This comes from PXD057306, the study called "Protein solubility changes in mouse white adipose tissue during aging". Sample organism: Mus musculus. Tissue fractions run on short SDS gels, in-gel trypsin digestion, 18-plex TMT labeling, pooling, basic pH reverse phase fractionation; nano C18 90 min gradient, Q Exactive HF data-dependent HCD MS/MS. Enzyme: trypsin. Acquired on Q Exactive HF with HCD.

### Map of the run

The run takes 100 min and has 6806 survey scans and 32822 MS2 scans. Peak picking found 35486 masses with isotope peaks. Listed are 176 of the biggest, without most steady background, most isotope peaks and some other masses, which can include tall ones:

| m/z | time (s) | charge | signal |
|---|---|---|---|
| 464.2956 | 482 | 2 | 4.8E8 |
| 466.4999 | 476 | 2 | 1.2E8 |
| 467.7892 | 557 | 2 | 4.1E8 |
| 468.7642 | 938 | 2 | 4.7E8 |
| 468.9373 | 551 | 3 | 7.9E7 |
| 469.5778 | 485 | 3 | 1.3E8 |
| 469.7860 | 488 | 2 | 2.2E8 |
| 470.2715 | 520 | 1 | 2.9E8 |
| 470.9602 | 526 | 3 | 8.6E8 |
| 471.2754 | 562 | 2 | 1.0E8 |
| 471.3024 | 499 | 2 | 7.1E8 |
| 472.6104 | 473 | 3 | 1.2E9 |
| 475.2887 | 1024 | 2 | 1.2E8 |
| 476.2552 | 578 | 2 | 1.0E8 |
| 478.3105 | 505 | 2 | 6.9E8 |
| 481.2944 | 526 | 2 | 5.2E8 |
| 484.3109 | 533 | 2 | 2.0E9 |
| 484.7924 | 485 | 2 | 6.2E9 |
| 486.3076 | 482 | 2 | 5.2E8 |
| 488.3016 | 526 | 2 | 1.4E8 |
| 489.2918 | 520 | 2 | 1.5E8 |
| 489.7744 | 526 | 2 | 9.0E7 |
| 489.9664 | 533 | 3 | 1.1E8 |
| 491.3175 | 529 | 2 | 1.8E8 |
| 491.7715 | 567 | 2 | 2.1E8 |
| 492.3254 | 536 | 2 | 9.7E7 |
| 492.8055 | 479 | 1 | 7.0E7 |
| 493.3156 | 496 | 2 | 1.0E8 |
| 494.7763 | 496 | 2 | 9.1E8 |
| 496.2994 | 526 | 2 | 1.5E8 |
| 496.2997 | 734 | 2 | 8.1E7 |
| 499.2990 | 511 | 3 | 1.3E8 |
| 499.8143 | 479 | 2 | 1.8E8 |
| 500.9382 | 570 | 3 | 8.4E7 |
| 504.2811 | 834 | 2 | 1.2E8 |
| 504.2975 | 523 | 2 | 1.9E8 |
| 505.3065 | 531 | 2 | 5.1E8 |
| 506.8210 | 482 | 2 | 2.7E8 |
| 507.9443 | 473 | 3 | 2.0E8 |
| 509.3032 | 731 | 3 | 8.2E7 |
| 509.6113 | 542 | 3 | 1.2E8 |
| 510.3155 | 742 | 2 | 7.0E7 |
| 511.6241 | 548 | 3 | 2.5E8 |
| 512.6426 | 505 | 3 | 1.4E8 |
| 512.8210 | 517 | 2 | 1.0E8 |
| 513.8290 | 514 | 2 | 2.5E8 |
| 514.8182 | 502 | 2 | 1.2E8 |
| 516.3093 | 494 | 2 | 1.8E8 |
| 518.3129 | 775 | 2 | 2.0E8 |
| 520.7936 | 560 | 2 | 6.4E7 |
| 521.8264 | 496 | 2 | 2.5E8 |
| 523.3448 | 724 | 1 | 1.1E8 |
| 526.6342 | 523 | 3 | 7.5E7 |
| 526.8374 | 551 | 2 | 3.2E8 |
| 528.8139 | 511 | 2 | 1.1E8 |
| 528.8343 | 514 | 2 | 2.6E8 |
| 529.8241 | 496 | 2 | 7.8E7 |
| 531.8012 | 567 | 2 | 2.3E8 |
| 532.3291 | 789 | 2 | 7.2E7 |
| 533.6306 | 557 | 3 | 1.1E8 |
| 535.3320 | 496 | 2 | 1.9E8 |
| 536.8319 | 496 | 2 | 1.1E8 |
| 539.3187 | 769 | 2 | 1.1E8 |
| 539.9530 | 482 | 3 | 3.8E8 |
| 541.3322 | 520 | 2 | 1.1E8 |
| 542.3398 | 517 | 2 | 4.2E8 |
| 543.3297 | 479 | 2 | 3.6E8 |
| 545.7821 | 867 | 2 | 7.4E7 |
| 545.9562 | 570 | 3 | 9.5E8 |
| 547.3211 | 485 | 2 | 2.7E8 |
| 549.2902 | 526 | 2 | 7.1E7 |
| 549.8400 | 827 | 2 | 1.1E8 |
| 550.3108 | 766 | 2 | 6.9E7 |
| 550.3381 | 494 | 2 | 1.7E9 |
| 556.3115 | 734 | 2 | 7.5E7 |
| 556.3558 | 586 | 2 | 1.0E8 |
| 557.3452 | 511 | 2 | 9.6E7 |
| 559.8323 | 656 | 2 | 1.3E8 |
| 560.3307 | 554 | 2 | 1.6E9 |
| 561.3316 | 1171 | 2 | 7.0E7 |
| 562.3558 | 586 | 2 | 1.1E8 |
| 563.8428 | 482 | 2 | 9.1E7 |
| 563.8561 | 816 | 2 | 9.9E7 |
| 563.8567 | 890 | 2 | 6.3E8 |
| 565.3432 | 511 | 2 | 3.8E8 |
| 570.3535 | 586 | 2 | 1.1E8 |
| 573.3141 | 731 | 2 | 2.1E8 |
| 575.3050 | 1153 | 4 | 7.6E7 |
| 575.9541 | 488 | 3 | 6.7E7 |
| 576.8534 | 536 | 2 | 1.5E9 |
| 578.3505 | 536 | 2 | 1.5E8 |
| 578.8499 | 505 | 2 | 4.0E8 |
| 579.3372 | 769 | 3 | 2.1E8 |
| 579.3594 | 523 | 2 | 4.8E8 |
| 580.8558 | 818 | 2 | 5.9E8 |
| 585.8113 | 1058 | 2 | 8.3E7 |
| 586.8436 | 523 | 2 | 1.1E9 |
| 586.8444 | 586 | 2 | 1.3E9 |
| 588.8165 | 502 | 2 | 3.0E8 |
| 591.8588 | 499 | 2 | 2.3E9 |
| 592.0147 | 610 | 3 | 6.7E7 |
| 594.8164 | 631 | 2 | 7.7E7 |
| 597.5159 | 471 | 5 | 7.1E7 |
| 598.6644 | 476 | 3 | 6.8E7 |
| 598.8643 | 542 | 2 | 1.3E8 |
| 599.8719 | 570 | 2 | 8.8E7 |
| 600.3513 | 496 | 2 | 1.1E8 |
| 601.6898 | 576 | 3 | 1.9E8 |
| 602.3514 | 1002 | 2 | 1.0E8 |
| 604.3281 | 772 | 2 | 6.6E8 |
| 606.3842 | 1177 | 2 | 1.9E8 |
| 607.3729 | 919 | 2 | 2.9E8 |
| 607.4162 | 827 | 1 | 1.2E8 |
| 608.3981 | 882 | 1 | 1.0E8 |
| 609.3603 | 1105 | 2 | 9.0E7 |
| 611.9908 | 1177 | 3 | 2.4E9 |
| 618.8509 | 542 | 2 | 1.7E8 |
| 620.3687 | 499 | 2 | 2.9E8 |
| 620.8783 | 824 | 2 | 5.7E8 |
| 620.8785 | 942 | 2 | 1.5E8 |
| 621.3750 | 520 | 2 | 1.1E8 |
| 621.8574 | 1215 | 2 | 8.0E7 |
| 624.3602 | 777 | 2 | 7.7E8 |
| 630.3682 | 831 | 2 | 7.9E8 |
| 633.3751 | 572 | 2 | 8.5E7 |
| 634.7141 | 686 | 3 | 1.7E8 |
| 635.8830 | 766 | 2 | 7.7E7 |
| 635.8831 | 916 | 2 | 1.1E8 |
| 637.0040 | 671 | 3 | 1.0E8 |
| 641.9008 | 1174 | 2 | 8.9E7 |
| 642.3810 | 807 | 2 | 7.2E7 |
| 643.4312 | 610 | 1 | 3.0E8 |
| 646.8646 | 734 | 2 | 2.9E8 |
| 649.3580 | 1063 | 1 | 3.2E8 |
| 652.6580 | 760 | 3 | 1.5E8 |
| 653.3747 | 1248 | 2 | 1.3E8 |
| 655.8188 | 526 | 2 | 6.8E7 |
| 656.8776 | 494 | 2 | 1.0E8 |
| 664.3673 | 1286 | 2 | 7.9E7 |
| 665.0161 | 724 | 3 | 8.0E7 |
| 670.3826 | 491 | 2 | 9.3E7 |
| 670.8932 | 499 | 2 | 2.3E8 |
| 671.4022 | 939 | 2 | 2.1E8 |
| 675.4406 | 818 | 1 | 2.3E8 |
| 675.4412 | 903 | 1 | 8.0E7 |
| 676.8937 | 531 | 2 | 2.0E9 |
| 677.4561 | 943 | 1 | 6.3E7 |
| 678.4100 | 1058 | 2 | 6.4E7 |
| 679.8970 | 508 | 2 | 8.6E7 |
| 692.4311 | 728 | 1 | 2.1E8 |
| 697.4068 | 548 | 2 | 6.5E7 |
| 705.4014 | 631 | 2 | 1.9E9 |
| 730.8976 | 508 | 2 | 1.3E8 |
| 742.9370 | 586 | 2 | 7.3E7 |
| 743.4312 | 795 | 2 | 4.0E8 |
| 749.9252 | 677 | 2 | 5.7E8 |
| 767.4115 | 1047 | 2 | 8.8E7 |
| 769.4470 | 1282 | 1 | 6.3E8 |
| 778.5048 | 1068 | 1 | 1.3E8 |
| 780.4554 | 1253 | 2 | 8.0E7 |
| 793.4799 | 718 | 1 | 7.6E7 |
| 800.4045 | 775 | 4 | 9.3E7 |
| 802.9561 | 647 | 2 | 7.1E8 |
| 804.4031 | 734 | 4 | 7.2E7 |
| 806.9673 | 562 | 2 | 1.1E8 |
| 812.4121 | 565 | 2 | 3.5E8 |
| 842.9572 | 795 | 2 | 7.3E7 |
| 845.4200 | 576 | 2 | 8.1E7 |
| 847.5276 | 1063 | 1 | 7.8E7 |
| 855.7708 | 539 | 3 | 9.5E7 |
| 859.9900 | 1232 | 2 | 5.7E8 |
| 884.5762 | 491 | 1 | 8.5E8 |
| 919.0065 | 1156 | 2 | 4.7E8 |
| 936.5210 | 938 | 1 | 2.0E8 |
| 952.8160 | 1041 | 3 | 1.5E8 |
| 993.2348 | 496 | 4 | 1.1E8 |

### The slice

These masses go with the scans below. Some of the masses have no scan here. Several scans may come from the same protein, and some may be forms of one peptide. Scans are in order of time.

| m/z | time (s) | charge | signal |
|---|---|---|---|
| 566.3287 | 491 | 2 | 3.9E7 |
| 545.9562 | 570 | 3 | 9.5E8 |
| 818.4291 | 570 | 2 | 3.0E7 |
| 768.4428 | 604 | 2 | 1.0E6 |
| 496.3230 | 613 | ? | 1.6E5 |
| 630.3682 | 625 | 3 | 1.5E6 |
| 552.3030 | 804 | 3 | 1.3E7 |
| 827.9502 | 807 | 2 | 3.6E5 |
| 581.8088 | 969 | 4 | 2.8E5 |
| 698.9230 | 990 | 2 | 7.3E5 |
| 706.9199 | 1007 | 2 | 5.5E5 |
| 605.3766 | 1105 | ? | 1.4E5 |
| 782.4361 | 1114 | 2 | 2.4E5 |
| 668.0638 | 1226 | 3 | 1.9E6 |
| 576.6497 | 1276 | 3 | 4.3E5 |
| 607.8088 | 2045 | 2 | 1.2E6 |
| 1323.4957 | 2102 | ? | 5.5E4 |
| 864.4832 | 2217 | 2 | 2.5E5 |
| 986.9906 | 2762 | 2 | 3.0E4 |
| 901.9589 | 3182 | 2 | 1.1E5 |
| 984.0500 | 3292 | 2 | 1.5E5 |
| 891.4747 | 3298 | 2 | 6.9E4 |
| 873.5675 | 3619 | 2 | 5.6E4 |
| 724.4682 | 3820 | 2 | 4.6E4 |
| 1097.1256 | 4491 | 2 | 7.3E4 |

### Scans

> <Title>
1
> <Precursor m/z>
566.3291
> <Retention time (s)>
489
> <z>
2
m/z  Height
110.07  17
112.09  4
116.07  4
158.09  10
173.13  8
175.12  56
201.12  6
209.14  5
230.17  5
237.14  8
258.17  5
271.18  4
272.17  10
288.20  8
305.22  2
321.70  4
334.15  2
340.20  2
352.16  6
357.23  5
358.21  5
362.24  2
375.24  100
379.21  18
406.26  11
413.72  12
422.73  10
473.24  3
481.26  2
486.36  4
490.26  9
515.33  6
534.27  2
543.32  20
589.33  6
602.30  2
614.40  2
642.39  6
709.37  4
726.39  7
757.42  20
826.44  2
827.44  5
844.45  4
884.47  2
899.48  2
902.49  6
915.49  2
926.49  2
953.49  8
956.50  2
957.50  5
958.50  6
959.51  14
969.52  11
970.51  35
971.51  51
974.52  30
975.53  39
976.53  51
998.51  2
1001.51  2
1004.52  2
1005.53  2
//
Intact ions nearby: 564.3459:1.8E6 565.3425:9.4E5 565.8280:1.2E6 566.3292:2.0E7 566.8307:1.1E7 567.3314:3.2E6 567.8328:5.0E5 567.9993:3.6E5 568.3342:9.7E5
Matched peaks: y1 175.12, y2 288.20, y3 375.24, y4 490.26, y5 589.33, y6 726.39, b1 406.26, b2 543.32, b3 642.39, b4 757.42, b4 2+ 379.21, b5 844.45, b5 2+ 422.73, y1-NH3 158.09, y2-NH3 271.18, y3-H2O 357.23, y3-NH3 358.21, y4-NH3 473.24, y6-NH3 709.37, b5-H2O 826.44, b5-H2O 2+ 413.72, a2 515.33, a3 614.40, int SL-CO 173.13, int SL 201.12, int HV-CO 209.14, int HV 237.14, int HVD 352.16, imm. H 110.07, imm. R-NH3 112.09, tag ion 305.22
Rank 1: (tmtpro)-THVDSLR (firm)

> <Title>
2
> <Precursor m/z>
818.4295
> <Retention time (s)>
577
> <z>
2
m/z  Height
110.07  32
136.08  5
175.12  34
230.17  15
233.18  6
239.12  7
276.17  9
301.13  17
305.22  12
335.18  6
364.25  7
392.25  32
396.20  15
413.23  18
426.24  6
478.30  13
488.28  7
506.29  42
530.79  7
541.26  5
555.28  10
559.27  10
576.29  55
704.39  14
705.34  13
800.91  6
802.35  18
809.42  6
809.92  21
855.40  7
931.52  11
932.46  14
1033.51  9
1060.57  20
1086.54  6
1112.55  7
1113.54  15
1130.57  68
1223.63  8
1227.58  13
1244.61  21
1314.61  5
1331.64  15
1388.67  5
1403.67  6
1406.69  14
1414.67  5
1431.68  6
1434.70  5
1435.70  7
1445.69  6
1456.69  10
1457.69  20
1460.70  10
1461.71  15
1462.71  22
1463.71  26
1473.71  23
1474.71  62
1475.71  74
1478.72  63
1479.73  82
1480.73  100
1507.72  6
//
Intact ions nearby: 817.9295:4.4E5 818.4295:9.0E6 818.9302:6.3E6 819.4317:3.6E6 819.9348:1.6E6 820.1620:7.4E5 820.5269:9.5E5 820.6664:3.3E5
Matched peaks: y1 175.12, y2 276.17, y3 413.23, y4 576.29, y5 705.34, y7 932.46, y8 1033.51, y9 1130.57, y10 1244.61, b1 392.25, b2 506.29, b4 704.39, b6 931.52, b7 1060.57, b8 1223.63, y3-NH3 396.20, y4-NH3 559.27, y6-NH3 802.35, y9-H2O 1112.55, y9-NH3 1113.54, y10-NH3 1227.58, b2-H2O 488.28, a1 364.25, a2 478.30, prec-H2O 2+ 809.42, prec-NH3 2+ 809.92, int HT 239.12, int YH 301.13, int NPTL 426.24, int PTLNE 555.28, imm. H 110.07, imm. Y 136.08, tag ion 305.22
Rank 1: (tmtpro)-SNPTLNEYHTR (firm)

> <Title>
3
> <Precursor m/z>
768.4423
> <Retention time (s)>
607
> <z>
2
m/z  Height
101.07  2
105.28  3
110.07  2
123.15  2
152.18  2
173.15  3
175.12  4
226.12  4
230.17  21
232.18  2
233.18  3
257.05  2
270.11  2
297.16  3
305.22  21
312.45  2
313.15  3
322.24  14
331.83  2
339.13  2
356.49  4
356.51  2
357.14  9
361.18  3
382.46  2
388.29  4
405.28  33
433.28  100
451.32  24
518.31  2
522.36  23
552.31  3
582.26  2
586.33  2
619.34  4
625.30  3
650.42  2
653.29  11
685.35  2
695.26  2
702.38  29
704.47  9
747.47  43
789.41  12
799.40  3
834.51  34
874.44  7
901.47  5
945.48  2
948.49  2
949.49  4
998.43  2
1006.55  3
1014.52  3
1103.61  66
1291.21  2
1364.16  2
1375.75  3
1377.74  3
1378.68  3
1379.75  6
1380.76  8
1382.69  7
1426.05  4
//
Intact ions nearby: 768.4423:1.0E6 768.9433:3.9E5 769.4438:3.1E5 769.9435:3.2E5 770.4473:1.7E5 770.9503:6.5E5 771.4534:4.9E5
Matched peaks: y1 451.32, y2 522.36, y3 650.42, y4 747.47, y5 834.51, y7 1006.55, y8 1103.61, y8 2+ 552.31, b1 433.28, b4 702.38, b5 789.41, b7 1014.52, b4-NH3 685.35, a1 405.28, int PQ 226.12, int PGD 270.11, int PQA 297.16, int SPQ 313.15, int PGDS 357.14, int PGDSPQ 582.26, imm. Q 101.07, tag ion 305.22
Rank 1: (tmtpro)-QPGDSPQAK(tmtpro) (firm)

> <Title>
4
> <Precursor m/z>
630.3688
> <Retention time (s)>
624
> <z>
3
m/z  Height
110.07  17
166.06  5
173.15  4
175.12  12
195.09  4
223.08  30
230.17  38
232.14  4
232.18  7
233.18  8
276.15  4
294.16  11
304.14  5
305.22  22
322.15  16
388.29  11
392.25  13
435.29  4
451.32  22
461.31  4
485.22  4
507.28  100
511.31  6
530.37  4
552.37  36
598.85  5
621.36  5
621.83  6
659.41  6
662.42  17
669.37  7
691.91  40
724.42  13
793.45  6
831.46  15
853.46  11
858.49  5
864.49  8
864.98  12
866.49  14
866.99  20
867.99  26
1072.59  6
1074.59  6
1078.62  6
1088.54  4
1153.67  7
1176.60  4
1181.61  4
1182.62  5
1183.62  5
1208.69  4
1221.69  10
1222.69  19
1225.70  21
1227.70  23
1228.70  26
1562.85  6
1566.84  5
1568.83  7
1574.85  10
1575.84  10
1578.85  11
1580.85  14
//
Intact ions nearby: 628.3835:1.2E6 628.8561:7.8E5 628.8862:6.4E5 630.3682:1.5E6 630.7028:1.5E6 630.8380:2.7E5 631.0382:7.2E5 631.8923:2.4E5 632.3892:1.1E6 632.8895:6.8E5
Matched peaks: y1 451.32, y2 552.37, y4 724.42, y5 853.46, y7 2+ 691.91, b1 392.25, b2 507.28, b7 2+ 669.37, int PK(tmtpro)EGD 831.46, tag ion 305.22
Rank 1: (tmtpro)-SDPK(tmtpro)EGDTK(tmtpro) (firm)

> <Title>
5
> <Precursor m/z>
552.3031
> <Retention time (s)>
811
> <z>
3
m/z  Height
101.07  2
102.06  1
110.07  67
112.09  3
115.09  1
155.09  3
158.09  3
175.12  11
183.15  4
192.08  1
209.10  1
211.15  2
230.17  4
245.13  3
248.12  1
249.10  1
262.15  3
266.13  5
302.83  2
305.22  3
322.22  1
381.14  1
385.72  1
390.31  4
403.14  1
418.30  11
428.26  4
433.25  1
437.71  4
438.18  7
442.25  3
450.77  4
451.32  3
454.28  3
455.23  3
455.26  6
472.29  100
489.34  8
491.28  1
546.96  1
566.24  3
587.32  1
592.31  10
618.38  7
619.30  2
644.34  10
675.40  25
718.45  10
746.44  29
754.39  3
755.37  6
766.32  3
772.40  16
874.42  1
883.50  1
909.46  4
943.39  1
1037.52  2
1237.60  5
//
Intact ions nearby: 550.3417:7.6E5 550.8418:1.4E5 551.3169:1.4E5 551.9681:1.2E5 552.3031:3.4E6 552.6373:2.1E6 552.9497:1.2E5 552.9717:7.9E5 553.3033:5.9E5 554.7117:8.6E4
Matched peaks: y1 175.12, y2 262.15, y4 472.29, y5 587.32, y6 644.34, y7 772.40, y8 909.46, y8 2+ 455.23, y10 1037.52, y12 1237.60, y12 2+ 619.30, b1 418.30, b2 489.34, b3 618.38, b4 675.40, b5 746.44, b6 883.50, b6 2+ 442.25, b9 2+ 592.31, y1-NH3 158.09, y2-NH3 245.13, y4-H2O 454.28, y4-NH3 455.26, y7-H2O 754.39, y7-NH3 755.37, b6-H2O 2+ 433.25, a1 390.31, a5 718.45, int PL-CO 183.15, int AH 209.10, int PL 211.15, int HQ 266.13, int HQGD 438.18, imm. Q 101.07, imm. E 102.06, imm. H 110.07, imm. R-NH3 112.09, tag ion 305.22
Rank 1: (tmtpro)-IAEGAHQGDPLSR (firm)

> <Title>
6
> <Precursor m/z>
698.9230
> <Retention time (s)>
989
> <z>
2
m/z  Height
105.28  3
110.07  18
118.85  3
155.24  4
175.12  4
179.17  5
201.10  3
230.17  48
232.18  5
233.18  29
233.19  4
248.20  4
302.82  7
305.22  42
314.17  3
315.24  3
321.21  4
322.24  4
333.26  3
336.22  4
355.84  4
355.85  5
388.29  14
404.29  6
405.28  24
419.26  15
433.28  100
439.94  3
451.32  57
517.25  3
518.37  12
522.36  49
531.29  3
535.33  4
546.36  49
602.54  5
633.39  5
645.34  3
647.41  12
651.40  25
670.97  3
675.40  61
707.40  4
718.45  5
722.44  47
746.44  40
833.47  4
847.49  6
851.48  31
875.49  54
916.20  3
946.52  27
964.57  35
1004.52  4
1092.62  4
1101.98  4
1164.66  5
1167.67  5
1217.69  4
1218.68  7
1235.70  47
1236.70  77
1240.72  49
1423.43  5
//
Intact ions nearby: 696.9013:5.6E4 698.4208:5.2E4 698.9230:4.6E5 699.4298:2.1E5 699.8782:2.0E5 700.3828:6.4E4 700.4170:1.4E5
Matched peaks: y1 451.32, y2 522.36, y3 651.40, y4 722.44, y5 851.48, y6 964.57, b1 433.28, b2 546.36, b3 675.40, b4 746.44, b5 875.49, b6 946.52, y3-H2O 633.39, y5-H2O 833.47, a1 405.28, a2 518.37, a3 647.41, a4 718.45, a5 847.49, int LEA 314.17, tag ion 305.22
Rank 1: (tmtpro)-QLEAEAK(tmtpro) (firm)

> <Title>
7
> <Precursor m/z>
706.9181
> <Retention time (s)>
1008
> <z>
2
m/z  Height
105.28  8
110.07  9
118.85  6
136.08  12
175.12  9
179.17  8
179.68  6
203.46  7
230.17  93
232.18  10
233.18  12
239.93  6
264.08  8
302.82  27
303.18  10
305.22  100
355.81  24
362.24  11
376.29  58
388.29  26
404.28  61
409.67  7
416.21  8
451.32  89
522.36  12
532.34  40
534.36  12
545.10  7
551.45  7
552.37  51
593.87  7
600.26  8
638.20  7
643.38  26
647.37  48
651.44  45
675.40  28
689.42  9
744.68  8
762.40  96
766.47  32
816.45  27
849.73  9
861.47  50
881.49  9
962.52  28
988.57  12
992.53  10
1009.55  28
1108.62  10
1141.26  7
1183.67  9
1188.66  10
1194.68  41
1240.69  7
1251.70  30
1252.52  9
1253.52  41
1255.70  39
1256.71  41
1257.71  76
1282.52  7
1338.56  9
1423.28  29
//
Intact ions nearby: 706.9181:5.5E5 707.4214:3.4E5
Matched peaks: y1 451.32, y2 552.37, y3 651.44, y4 766.47, y5 881.49, y6 1009.55, b1 404.28, b2 532.34, b3 647.37, b4 762.40, b5 861.47, b6 962.52, y2-H2O 534.36, y6-NH3 992.53, a1 376.29, tag ion 305.22
Rank 1: (tmtpro)-VQDDVTK(tmtpro) (firm)

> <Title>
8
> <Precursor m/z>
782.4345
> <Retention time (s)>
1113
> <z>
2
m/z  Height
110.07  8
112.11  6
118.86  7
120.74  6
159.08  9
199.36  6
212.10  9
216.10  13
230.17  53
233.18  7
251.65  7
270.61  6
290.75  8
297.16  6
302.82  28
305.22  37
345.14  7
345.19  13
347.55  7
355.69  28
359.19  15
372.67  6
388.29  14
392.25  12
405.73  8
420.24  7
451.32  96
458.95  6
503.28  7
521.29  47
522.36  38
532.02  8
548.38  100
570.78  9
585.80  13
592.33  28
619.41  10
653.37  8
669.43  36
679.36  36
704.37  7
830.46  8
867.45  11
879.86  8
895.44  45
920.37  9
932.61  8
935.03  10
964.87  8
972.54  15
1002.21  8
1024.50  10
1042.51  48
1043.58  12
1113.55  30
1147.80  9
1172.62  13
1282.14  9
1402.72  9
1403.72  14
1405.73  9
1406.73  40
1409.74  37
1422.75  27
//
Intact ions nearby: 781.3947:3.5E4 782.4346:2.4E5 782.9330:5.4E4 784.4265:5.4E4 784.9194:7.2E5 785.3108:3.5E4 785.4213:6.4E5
Matched peaks: y1 451.32, y2 522.36, y3 669.43, y6 972.54, y7 1043.58, y8 1172.62, b1 392.25, b2 521.29, b3 592.33, b4 679.36, b6 895.44, b7 1042.51, b8 1113.55, b2-H2O 503.28, b7-H2O 1024.50, a6 867.45, int AS 159.08, tag ion 305.22
Rank 1: (tmtpro)-SEASSEFAK(tmtpro) (firm)

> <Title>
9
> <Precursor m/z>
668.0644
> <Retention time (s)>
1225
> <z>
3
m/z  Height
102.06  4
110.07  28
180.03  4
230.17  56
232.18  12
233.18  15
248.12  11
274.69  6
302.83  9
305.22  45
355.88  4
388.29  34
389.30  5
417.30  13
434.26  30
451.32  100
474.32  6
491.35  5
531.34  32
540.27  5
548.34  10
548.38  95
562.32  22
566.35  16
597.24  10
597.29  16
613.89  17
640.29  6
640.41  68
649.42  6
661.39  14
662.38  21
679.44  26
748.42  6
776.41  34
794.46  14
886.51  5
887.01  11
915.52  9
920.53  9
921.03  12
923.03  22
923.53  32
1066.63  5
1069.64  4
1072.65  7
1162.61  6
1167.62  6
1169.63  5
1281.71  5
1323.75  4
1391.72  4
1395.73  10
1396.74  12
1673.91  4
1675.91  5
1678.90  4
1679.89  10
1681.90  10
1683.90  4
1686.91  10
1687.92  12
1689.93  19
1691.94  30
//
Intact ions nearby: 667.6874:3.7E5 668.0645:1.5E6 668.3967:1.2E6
Matched peaks: y1 451.32, y2 566.35, y3 679.44, y4 794.46, y5 2+ 613.89, b1 434.26, b2 562.32, b3 661.39, b4 776.41, b6 1323.75, b6 2+ 662.38, y2-H2O 548.34, a4 748.42, imm. E 102.06, tag ion 305.22
Rank 1: (tmtpro)-EQVDK(tmtpro)DLDK(tmtpro) (firm)

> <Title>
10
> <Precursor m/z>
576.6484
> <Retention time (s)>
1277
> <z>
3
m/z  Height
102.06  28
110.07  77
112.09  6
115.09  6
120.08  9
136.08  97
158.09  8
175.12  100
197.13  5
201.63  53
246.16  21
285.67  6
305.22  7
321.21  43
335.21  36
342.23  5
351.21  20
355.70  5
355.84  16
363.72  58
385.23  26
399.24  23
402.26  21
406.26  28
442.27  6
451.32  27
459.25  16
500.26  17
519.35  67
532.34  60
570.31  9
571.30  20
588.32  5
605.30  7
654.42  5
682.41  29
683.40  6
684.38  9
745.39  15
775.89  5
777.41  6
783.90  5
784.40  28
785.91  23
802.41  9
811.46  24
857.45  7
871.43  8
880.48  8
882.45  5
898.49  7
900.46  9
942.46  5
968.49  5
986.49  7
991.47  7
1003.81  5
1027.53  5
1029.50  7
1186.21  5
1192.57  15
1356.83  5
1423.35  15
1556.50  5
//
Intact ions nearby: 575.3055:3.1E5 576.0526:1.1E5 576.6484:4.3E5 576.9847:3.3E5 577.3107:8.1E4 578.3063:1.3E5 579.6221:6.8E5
Matched peaks: y1 175.12, y3 402.26, y3 2+ 201.63, y5 588.32, y6 2+ 351.21, y8 2+ 459.25, y10 2+ 605.30, b1 406.26, b2 519.35, b3 682.41, b4 811.46, b5 898.49, b6 1027.53, b11 2+ 777.41, y1-NH3 158.09, y3-NH3 385.23, y4-NH3 500.26, y5-H2O 570.31, y5-NH3 571.30, y6-H2O 683.40, y6-NH3 684.38, y8-NH3 900.46, y9-NH3 1029.50, y10-NH3 1192.57, b5-H2O 880.48, a3 654.42, imm. E 102.06, imm. R-NH3 112.09, imm. Y 136.08, tag ion 305.22
Rank 1: (tmtpro)-TLYESELADARR (firm)

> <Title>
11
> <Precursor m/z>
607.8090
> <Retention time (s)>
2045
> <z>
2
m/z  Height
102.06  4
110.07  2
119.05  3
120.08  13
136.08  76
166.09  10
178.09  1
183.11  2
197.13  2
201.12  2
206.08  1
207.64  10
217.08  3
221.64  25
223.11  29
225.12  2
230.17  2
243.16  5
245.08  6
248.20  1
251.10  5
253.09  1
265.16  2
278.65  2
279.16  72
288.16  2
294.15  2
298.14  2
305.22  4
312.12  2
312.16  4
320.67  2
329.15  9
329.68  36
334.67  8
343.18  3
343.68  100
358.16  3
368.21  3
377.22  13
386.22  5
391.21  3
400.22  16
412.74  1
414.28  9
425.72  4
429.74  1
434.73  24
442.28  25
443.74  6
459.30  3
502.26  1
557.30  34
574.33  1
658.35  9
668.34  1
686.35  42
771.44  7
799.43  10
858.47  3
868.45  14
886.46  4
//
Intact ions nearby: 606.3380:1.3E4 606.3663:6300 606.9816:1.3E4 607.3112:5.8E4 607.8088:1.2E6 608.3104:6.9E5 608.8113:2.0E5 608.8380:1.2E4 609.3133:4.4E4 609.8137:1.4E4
Matched peaks: y1 166.09, y2 329.15, b1 442.28, b2 557.30, b3 686.35, b4 799.43, b4 2+ 400.22, b5 886.46, b5 2+ 443.74, b3-H2O 668.34, b4-H2O 2+ 391.21, b5-H2O 868.45, b5-H2O 2+ 434.73, a1 414.28, a3 658.35, a4 771.44, a5 858.47, int LS-H2O 183.11, int LS 201.12, int DE-CO 217.08, int SY-CO 223.11, int DE 245.08, int SY 251.10, int DEL 358.16, imm. E 102.06, imm. H 110.07, imm. F 120.08, imm. Y 136.08, tag ion 305.22
Rank 1: (tmtpro)-HDELSYF (firm)

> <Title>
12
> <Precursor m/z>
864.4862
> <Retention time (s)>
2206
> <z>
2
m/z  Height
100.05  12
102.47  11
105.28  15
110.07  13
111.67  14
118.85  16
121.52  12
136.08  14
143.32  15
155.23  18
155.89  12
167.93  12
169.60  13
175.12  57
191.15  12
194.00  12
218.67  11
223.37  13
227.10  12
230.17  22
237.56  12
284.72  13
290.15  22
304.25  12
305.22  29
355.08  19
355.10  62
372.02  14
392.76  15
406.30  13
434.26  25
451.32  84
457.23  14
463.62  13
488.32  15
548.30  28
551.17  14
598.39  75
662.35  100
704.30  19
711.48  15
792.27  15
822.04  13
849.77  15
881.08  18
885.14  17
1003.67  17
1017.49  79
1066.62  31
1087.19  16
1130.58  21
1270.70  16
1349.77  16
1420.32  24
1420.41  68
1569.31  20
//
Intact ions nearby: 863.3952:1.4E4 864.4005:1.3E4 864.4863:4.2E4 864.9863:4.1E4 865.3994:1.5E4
Matched peaks: y1 451.32, y2 598.39, y3 711.48, y6 1066.62, b1 434.26, b2 548.30, b3 662.35, b6 1017.49, b7 1130.58, tag ion 305.22
Rank 1: (tmtpro)-ENNPEEIFK(tmtpro) (firm)

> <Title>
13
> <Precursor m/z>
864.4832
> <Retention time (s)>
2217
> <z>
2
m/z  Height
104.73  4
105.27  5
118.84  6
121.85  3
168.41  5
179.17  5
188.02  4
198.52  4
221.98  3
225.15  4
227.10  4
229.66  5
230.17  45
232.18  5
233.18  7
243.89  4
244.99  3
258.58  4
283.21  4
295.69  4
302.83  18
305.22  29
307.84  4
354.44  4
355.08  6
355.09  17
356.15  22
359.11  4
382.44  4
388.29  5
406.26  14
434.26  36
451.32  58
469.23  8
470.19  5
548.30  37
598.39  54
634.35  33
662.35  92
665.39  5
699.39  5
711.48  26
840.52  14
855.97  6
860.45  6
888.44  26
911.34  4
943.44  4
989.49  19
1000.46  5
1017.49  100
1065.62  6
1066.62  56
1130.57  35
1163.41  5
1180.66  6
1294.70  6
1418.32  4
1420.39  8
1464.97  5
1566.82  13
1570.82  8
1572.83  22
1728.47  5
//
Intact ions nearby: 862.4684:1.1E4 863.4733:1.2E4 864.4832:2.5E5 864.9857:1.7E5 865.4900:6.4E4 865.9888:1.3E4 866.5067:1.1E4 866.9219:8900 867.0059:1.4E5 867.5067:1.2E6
Same precursor as scan 12 and at about the same time. Recurring here: scan 12's b2, b3, b6, b7, y1, y2, y3 and y6.
Matched peaks: y1 451.32, y2 598.39, y3 711.48, y4 840.52, y6 1066.62, y7 1180.66, y8 1294.70, b1 434.26, b2 548.30, b3 662.35, b5 888.44, b6 1017.49, b7 1130.57, b6-NH3 1000.46, a1 406.26, a3 634.35, a5 860.45, a6 989.49, prec-NH3 2+ 855.97, int PE 227.10, int PEE 356.15, int PEEI 469.23, int NPEE 470.19, tag ion 305.22
Rank 1: (tmtpro)-ENNPEEIFK(tmtpro) (firm)

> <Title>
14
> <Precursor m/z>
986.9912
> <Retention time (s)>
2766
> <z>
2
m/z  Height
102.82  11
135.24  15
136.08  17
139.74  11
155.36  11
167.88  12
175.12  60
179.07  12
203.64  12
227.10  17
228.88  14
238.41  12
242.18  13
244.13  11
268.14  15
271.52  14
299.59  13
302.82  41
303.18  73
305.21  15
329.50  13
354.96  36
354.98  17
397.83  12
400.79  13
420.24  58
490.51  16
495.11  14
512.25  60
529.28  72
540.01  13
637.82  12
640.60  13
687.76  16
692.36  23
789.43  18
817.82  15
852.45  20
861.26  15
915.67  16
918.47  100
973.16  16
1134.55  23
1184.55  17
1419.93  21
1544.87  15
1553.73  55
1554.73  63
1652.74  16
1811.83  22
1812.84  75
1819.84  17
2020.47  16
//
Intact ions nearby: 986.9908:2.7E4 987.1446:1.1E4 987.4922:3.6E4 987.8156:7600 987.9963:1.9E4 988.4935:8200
Matched peaks: y1 175.12, y2 303.18, y4 529.28, y6 789.43, y7 918.47, y9 1134.55, y13 1553.73, b1 420.24, b4 692.36, b8 1184.55, y4-NH3 512.25, int PE 227.10, tag ion 305.21, y13 isotope 1554.73
Rank 1: (tmtpro)-DSGQFTDEFLPEQR (firm)

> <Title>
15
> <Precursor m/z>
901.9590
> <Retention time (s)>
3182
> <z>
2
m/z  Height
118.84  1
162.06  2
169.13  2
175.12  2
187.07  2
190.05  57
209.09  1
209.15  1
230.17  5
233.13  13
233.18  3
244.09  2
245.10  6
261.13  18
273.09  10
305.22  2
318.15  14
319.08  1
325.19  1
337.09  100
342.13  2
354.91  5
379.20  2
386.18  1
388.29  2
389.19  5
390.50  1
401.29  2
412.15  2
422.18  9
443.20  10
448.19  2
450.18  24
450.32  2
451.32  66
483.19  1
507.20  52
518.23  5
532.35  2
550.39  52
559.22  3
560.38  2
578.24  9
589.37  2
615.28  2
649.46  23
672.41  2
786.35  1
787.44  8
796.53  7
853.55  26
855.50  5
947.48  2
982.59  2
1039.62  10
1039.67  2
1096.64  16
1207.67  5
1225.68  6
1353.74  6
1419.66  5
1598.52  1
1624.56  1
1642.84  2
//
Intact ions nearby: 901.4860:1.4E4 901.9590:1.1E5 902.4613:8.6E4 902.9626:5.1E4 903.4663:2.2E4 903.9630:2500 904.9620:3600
Matched peaks: y1 451.32, y2 550.39, y3 649.46, y4 796.53, y5 853.55, y6 982.59, y7 1039.62, y8 1096.64, y9 1225.68, y11 1353.74, b1 190.05, b2 337.09, b3 450.18, b4 507.20, b5 578.24, y9-H2O 1207.67, b2-CH4SO 273.09, b2-H2O 319.08, b3-CH4SO 386.18, b4-CH4SO 443.20, a1 162.06, a3 422.18, int EG 187.07, int M(ox)L-CO 233.13, int EGG 244.09, int M(ox)L 261.13, int M(ox)LG 318.15, int M(ox)LGA 389.19, tag ion 305.22
Rank 1: (ac)-M(ox)M(ox)LGAEGGEGFVVK(tmtpro) (firm)

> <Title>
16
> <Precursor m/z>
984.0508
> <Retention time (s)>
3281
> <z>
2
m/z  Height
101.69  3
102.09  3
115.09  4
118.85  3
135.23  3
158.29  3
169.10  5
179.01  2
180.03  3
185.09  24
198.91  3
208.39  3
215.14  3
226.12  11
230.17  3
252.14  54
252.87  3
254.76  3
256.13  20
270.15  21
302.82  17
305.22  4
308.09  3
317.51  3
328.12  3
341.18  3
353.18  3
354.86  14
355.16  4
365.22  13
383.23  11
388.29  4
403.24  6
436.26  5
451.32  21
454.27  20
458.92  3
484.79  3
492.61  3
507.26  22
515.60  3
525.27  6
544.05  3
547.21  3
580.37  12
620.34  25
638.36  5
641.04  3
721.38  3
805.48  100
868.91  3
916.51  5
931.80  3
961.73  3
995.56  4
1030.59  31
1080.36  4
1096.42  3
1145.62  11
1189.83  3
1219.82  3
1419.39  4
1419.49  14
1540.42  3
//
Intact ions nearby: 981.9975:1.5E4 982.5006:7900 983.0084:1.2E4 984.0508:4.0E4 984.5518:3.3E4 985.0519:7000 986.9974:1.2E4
Matched peaks: y1 451.32, y2 580.37, y4 805.48, y6 1030.59, y7 1145.62, b2 185.09, b3 256.13, b4 353.18, b6 525.27, b7 638.36, y5-NH3 916.51, b6-H2O 507.26, b7-H2O 620.34, int AP 169.10, int TL 215.14, int PQ 226.12, int PAT-H2O 252.14, int PAT 270.15, int APAT 341.18, int PQE 355.16, int PATL 383.23, int PATLA 454.27, tag ion 305.22
Rank 1: (ac)-AAAPATLALDPQPQEK(tmtpro) (firm)

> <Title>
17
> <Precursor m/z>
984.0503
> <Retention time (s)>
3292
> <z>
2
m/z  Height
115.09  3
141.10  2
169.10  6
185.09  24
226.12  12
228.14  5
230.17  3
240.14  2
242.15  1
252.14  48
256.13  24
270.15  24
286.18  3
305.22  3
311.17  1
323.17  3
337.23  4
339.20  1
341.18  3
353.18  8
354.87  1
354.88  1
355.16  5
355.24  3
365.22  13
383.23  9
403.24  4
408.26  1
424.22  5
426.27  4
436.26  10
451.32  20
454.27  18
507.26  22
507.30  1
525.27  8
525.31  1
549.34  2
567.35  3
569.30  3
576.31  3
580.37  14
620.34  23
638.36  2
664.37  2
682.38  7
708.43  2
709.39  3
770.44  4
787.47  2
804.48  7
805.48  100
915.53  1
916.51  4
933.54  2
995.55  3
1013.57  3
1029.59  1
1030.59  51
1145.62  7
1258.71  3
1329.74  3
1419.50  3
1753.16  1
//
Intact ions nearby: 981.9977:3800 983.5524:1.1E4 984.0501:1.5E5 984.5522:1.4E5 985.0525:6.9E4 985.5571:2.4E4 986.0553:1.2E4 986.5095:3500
Same precursor as scan 16 and at about the same time. Recurring here: that scan's b4, b6, b7, y1, y2, y4, y6 and y7.
Matched peaks: y1 451.32, y2 580.37, y3 708.43, y4 805.48, y5 933.54, y6 1030.59, y7 1145.62, y8 1258.71, y9 1329.74, b2 185.09, b3 256.13, b4 353.18, b5 424.22, b6 525.27, b7 638.36, b8 709.39, y4-H2O 787.47, y5-H2O 915.53, y5-NH3 916.51, y6-NH3 1013.57, b6-H2O 507.26, b7-H2O 620.34, a3 228.14, int AP-CO 141.10, int AP 169.10, int PQ 226.12, int AAP 240.14, int PAT-H2O 252.14, int PAT 270.15, int ATL 286.18, int AAPA 311.17, int PQP 323.17, int APAT 341.18, int PQE 355.16, int PATL 383.23, int PATLA 454.27, int PATLAL 567.35, tag ion 305.22
Rank 1: (ac)-AAAPATLALDPQPQEK(tmtpro) (firm)

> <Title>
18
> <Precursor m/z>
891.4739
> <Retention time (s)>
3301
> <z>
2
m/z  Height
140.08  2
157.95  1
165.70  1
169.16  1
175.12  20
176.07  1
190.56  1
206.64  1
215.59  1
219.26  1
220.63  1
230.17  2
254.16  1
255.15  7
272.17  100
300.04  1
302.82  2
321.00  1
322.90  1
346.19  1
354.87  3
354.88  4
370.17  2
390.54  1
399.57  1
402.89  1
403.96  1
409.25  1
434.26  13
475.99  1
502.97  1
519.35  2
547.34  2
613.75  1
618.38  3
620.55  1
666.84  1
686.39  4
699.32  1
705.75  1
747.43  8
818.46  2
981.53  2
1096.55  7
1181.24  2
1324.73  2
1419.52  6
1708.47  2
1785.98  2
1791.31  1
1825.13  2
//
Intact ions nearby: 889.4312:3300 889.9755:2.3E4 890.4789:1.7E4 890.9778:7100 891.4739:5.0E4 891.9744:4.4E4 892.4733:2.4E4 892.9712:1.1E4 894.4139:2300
Matched peaks: y1 175.12, y2 272.17, y6 686.39, b1 434.26, b2 547.34, b3 618.38, b4 747.43, b5 818.46, b6 981.53, b7 1096.55, y2-H2O 254.16, y2-NH3 255.15, y3-NH3 370.17, a2 519.35
Rank 1: (tmtpro)-EIAEAYDVLSDPR (firm)

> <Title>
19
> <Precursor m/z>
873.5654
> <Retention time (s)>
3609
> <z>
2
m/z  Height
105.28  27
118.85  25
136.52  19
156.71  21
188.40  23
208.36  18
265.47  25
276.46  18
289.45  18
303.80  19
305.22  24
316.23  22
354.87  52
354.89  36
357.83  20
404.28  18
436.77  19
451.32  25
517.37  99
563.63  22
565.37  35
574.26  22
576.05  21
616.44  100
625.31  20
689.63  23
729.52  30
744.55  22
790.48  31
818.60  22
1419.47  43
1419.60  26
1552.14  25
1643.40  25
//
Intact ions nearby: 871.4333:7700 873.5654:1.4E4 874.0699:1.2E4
Matched peaks: y1 451.32, y3 565.37, y5 790.48, b1 404.28, b2 517.37, b3 616.44, b4 729.52, tag ion 305.22
Rank 1: (tmtpro)-VLVLLNPQGGK(tmtpro) (firm)

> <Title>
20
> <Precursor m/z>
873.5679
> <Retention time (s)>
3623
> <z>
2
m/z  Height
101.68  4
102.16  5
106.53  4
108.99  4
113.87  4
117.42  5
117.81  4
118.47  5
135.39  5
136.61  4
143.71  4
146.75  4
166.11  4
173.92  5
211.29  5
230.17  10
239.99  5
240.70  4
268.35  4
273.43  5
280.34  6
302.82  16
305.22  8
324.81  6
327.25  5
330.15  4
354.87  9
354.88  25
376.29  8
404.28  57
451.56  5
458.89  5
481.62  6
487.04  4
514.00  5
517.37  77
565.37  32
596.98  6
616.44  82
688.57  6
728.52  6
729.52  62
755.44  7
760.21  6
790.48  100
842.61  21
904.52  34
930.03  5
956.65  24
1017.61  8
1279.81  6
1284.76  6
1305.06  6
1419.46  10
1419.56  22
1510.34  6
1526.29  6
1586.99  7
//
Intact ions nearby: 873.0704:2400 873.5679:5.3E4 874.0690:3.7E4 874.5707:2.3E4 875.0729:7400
The same precursor as scan 19 and at about the same time. The peaks in common include scan 19's b1, b2, b3, b4, y3 and y5.
Matched peaks: y3 565.37, y5 790.48, y6 904.52, y7 1017.61, b1 404.28, b2 517.37, b3 616.44, b4 729.52, b5 842.61, b6 956.65, a1 376.29, tag ion 305.22
Rank 1: (tmtpro)-VLVLLNPQGGK(tmtpro) (firm)

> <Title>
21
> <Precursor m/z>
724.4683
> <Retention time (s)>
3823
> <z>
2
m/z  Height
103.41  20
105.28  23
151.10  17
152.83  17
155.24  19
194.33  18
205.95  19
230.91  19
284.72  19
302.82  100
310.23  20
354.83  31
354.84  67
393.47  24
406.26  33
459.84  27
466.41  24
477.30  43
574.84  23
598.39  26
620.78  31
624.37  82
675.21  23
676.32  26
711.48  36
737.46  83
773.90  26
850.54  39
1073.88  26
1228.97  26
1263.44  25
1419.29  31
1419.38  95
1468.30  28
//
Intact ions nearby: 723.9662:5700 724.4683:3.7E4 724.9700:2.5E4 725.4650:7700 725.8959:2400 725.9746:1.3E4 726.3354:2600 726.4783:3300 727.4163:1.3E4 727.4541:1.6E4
Matched peaks: y2 598.39, y3 711.48, b1 406.26, b2 477.30, b3 624.37, b4 737.46, b5 850.54
Rank 1: (tmtpro)-TAFLIFK(tmtpro) (good)

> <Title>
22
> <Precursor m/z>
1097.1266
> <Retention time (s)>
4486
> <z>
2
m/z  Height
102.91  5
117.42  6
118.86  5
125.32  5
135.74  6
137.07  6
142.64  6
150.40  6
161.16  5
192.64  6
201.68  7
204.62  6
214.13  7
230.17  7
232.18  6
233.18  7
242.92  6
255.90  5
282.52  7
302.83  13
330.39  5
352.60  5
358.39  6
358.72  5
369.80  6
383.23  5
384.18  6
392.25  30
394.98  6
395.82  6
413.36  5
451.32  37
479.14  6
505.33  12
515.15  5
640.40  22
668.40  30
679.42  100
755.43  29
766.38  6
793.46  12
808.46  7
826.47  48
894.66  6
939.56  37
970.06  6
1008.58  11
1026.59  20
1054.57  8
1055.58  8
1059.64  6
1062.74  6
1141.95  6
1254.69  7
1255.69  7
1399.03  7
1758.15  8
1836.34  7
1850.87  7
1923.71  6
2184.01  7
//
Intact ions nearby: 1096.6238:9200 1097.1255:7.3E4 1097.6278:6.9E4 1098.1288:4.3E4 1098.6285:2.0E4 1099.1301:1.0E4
Matched peaks: y1 451.32, y3 679.42, y4 793.46, y6 1054.57, y8 1254.69, b1 392.25, b2 505.33, b3 668.40, b4 755.43, b5 826.47, b6 939.56, b7 1026.59, b5-H2O 808.46, b7-H2O 1008.58, a3 640.40, y6 isotope 1055.58, y8 isotope 1255.69
Rank 1: (tmtpro)-SLYSAISLFNNPMK(tmtpro) (firm)

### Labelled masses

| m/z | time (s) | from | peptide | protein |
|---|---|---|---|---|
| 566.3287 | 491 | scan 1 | (tmtpro)-THVDSLR | Apoa1 |
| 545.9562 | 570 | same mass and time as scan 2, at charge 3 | (tmtpro)-SNPTLNEYHTR | Apoa1 |
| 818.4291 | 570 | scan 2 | (tmtpro)-SNPTLNEYHTR | Apoa1 |
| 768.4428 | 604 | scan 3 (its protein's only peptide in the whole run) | (tmtpro)-QPGDSPQAK(tmtpro) | Eps8l2 (rests on one peptide) |
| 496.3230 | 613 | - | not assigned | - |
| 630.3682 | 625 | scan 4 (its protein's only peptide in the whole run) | (tmtpro)-SDPK(tmtpro)EGDTK(tmtpro) | Adrm1 (rests on one peptide) |
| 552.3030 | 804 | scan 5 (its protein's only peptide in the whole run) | (tmtpro)-IAEGAHQGDPLSR | Nagk (rests on one peptide) |
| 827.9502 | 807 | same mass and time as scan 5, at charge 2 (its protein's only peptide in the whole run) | (tmtpro)-IAEGAHQGDPLSR | Nagk (rests on one peptide) |
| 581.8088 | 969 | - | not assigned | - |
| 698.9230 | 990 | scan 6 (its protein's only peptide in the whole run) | (tmtpro)-QLEAEAK(tmtpro) | Pbxip1 (rests on one peptide) |
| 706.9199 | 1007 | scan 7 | (tmtpro)-VQDDVTK(tmtpro) | Trnt1 |
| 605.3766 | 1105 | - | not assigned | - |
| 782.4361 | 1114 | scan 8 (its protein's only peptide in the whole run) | (tmtpro)-SEASSEFAK(tmtpro) | Dhx38 (rests on one peptide) |
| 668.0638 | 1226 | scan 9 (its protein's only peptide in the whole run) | (tmtpro)-EQVDK(tmtpro)DLDK(tmtpro) | Prune1 (rests on one peptide) |
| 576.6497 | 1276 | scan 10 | (tmtpro)-TLYESELADARR | Lmnb2 |
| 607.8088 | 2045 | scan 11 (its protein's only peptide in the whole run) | (tmtpro)-HDELSYF | Cstb (rests on one peptide) |
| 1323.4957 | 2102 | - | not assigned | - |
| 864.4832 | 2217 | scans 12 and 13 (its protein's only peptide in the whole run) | (tmtpro)-ENNPEEIFK(tmtpro) | Hemk2 (rests on one peptide) |
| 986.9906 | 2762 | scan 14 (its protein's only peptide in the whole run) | (tmtpro)-DSGQFTDEFLPEQR | Nid2 (rests on one peptide) |
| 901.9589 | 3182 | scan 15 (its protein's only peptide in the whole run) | (ac)-M(ox)M(ox)LGAEGGEGFVVK(tmtpro) | Hnrnph1 (rests on one peptide) |
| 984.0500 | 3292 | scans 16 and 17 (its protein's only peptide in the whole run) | (ac)-AAAPATLALDPQPQEK(tmtpro) | Rabep2 (rests on one peptide) |
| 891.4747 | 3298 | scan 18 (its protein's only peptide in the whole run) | (tmtpro)-EIAEAYDVLSDPR | Dnajb1 (rests on one peptide) |
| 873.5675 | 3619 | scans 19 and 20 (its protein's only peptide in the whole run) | (tmtpro)-VLVLLNPQGGK(tmtpro) | Sphk1 (rests on one peptide) |
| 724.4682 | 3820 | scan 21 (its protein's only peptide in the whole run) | (tmtpro)-TAFLIFK(tmtpro) | Tpcn1 (rests on one peptide) |
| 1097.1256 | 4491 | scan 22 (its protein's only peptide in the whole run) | (tmtpro)-SLYSAISLFNNPMK(tmtpro) | Aspn (rests on one peptide) |

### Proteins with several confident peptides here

- Scans 1 and 2: 2 peptides of Apolipoprotein A-I (Apoa1, Q00623). These scans cover residues 177-183 and 206-216 of its 264 residues.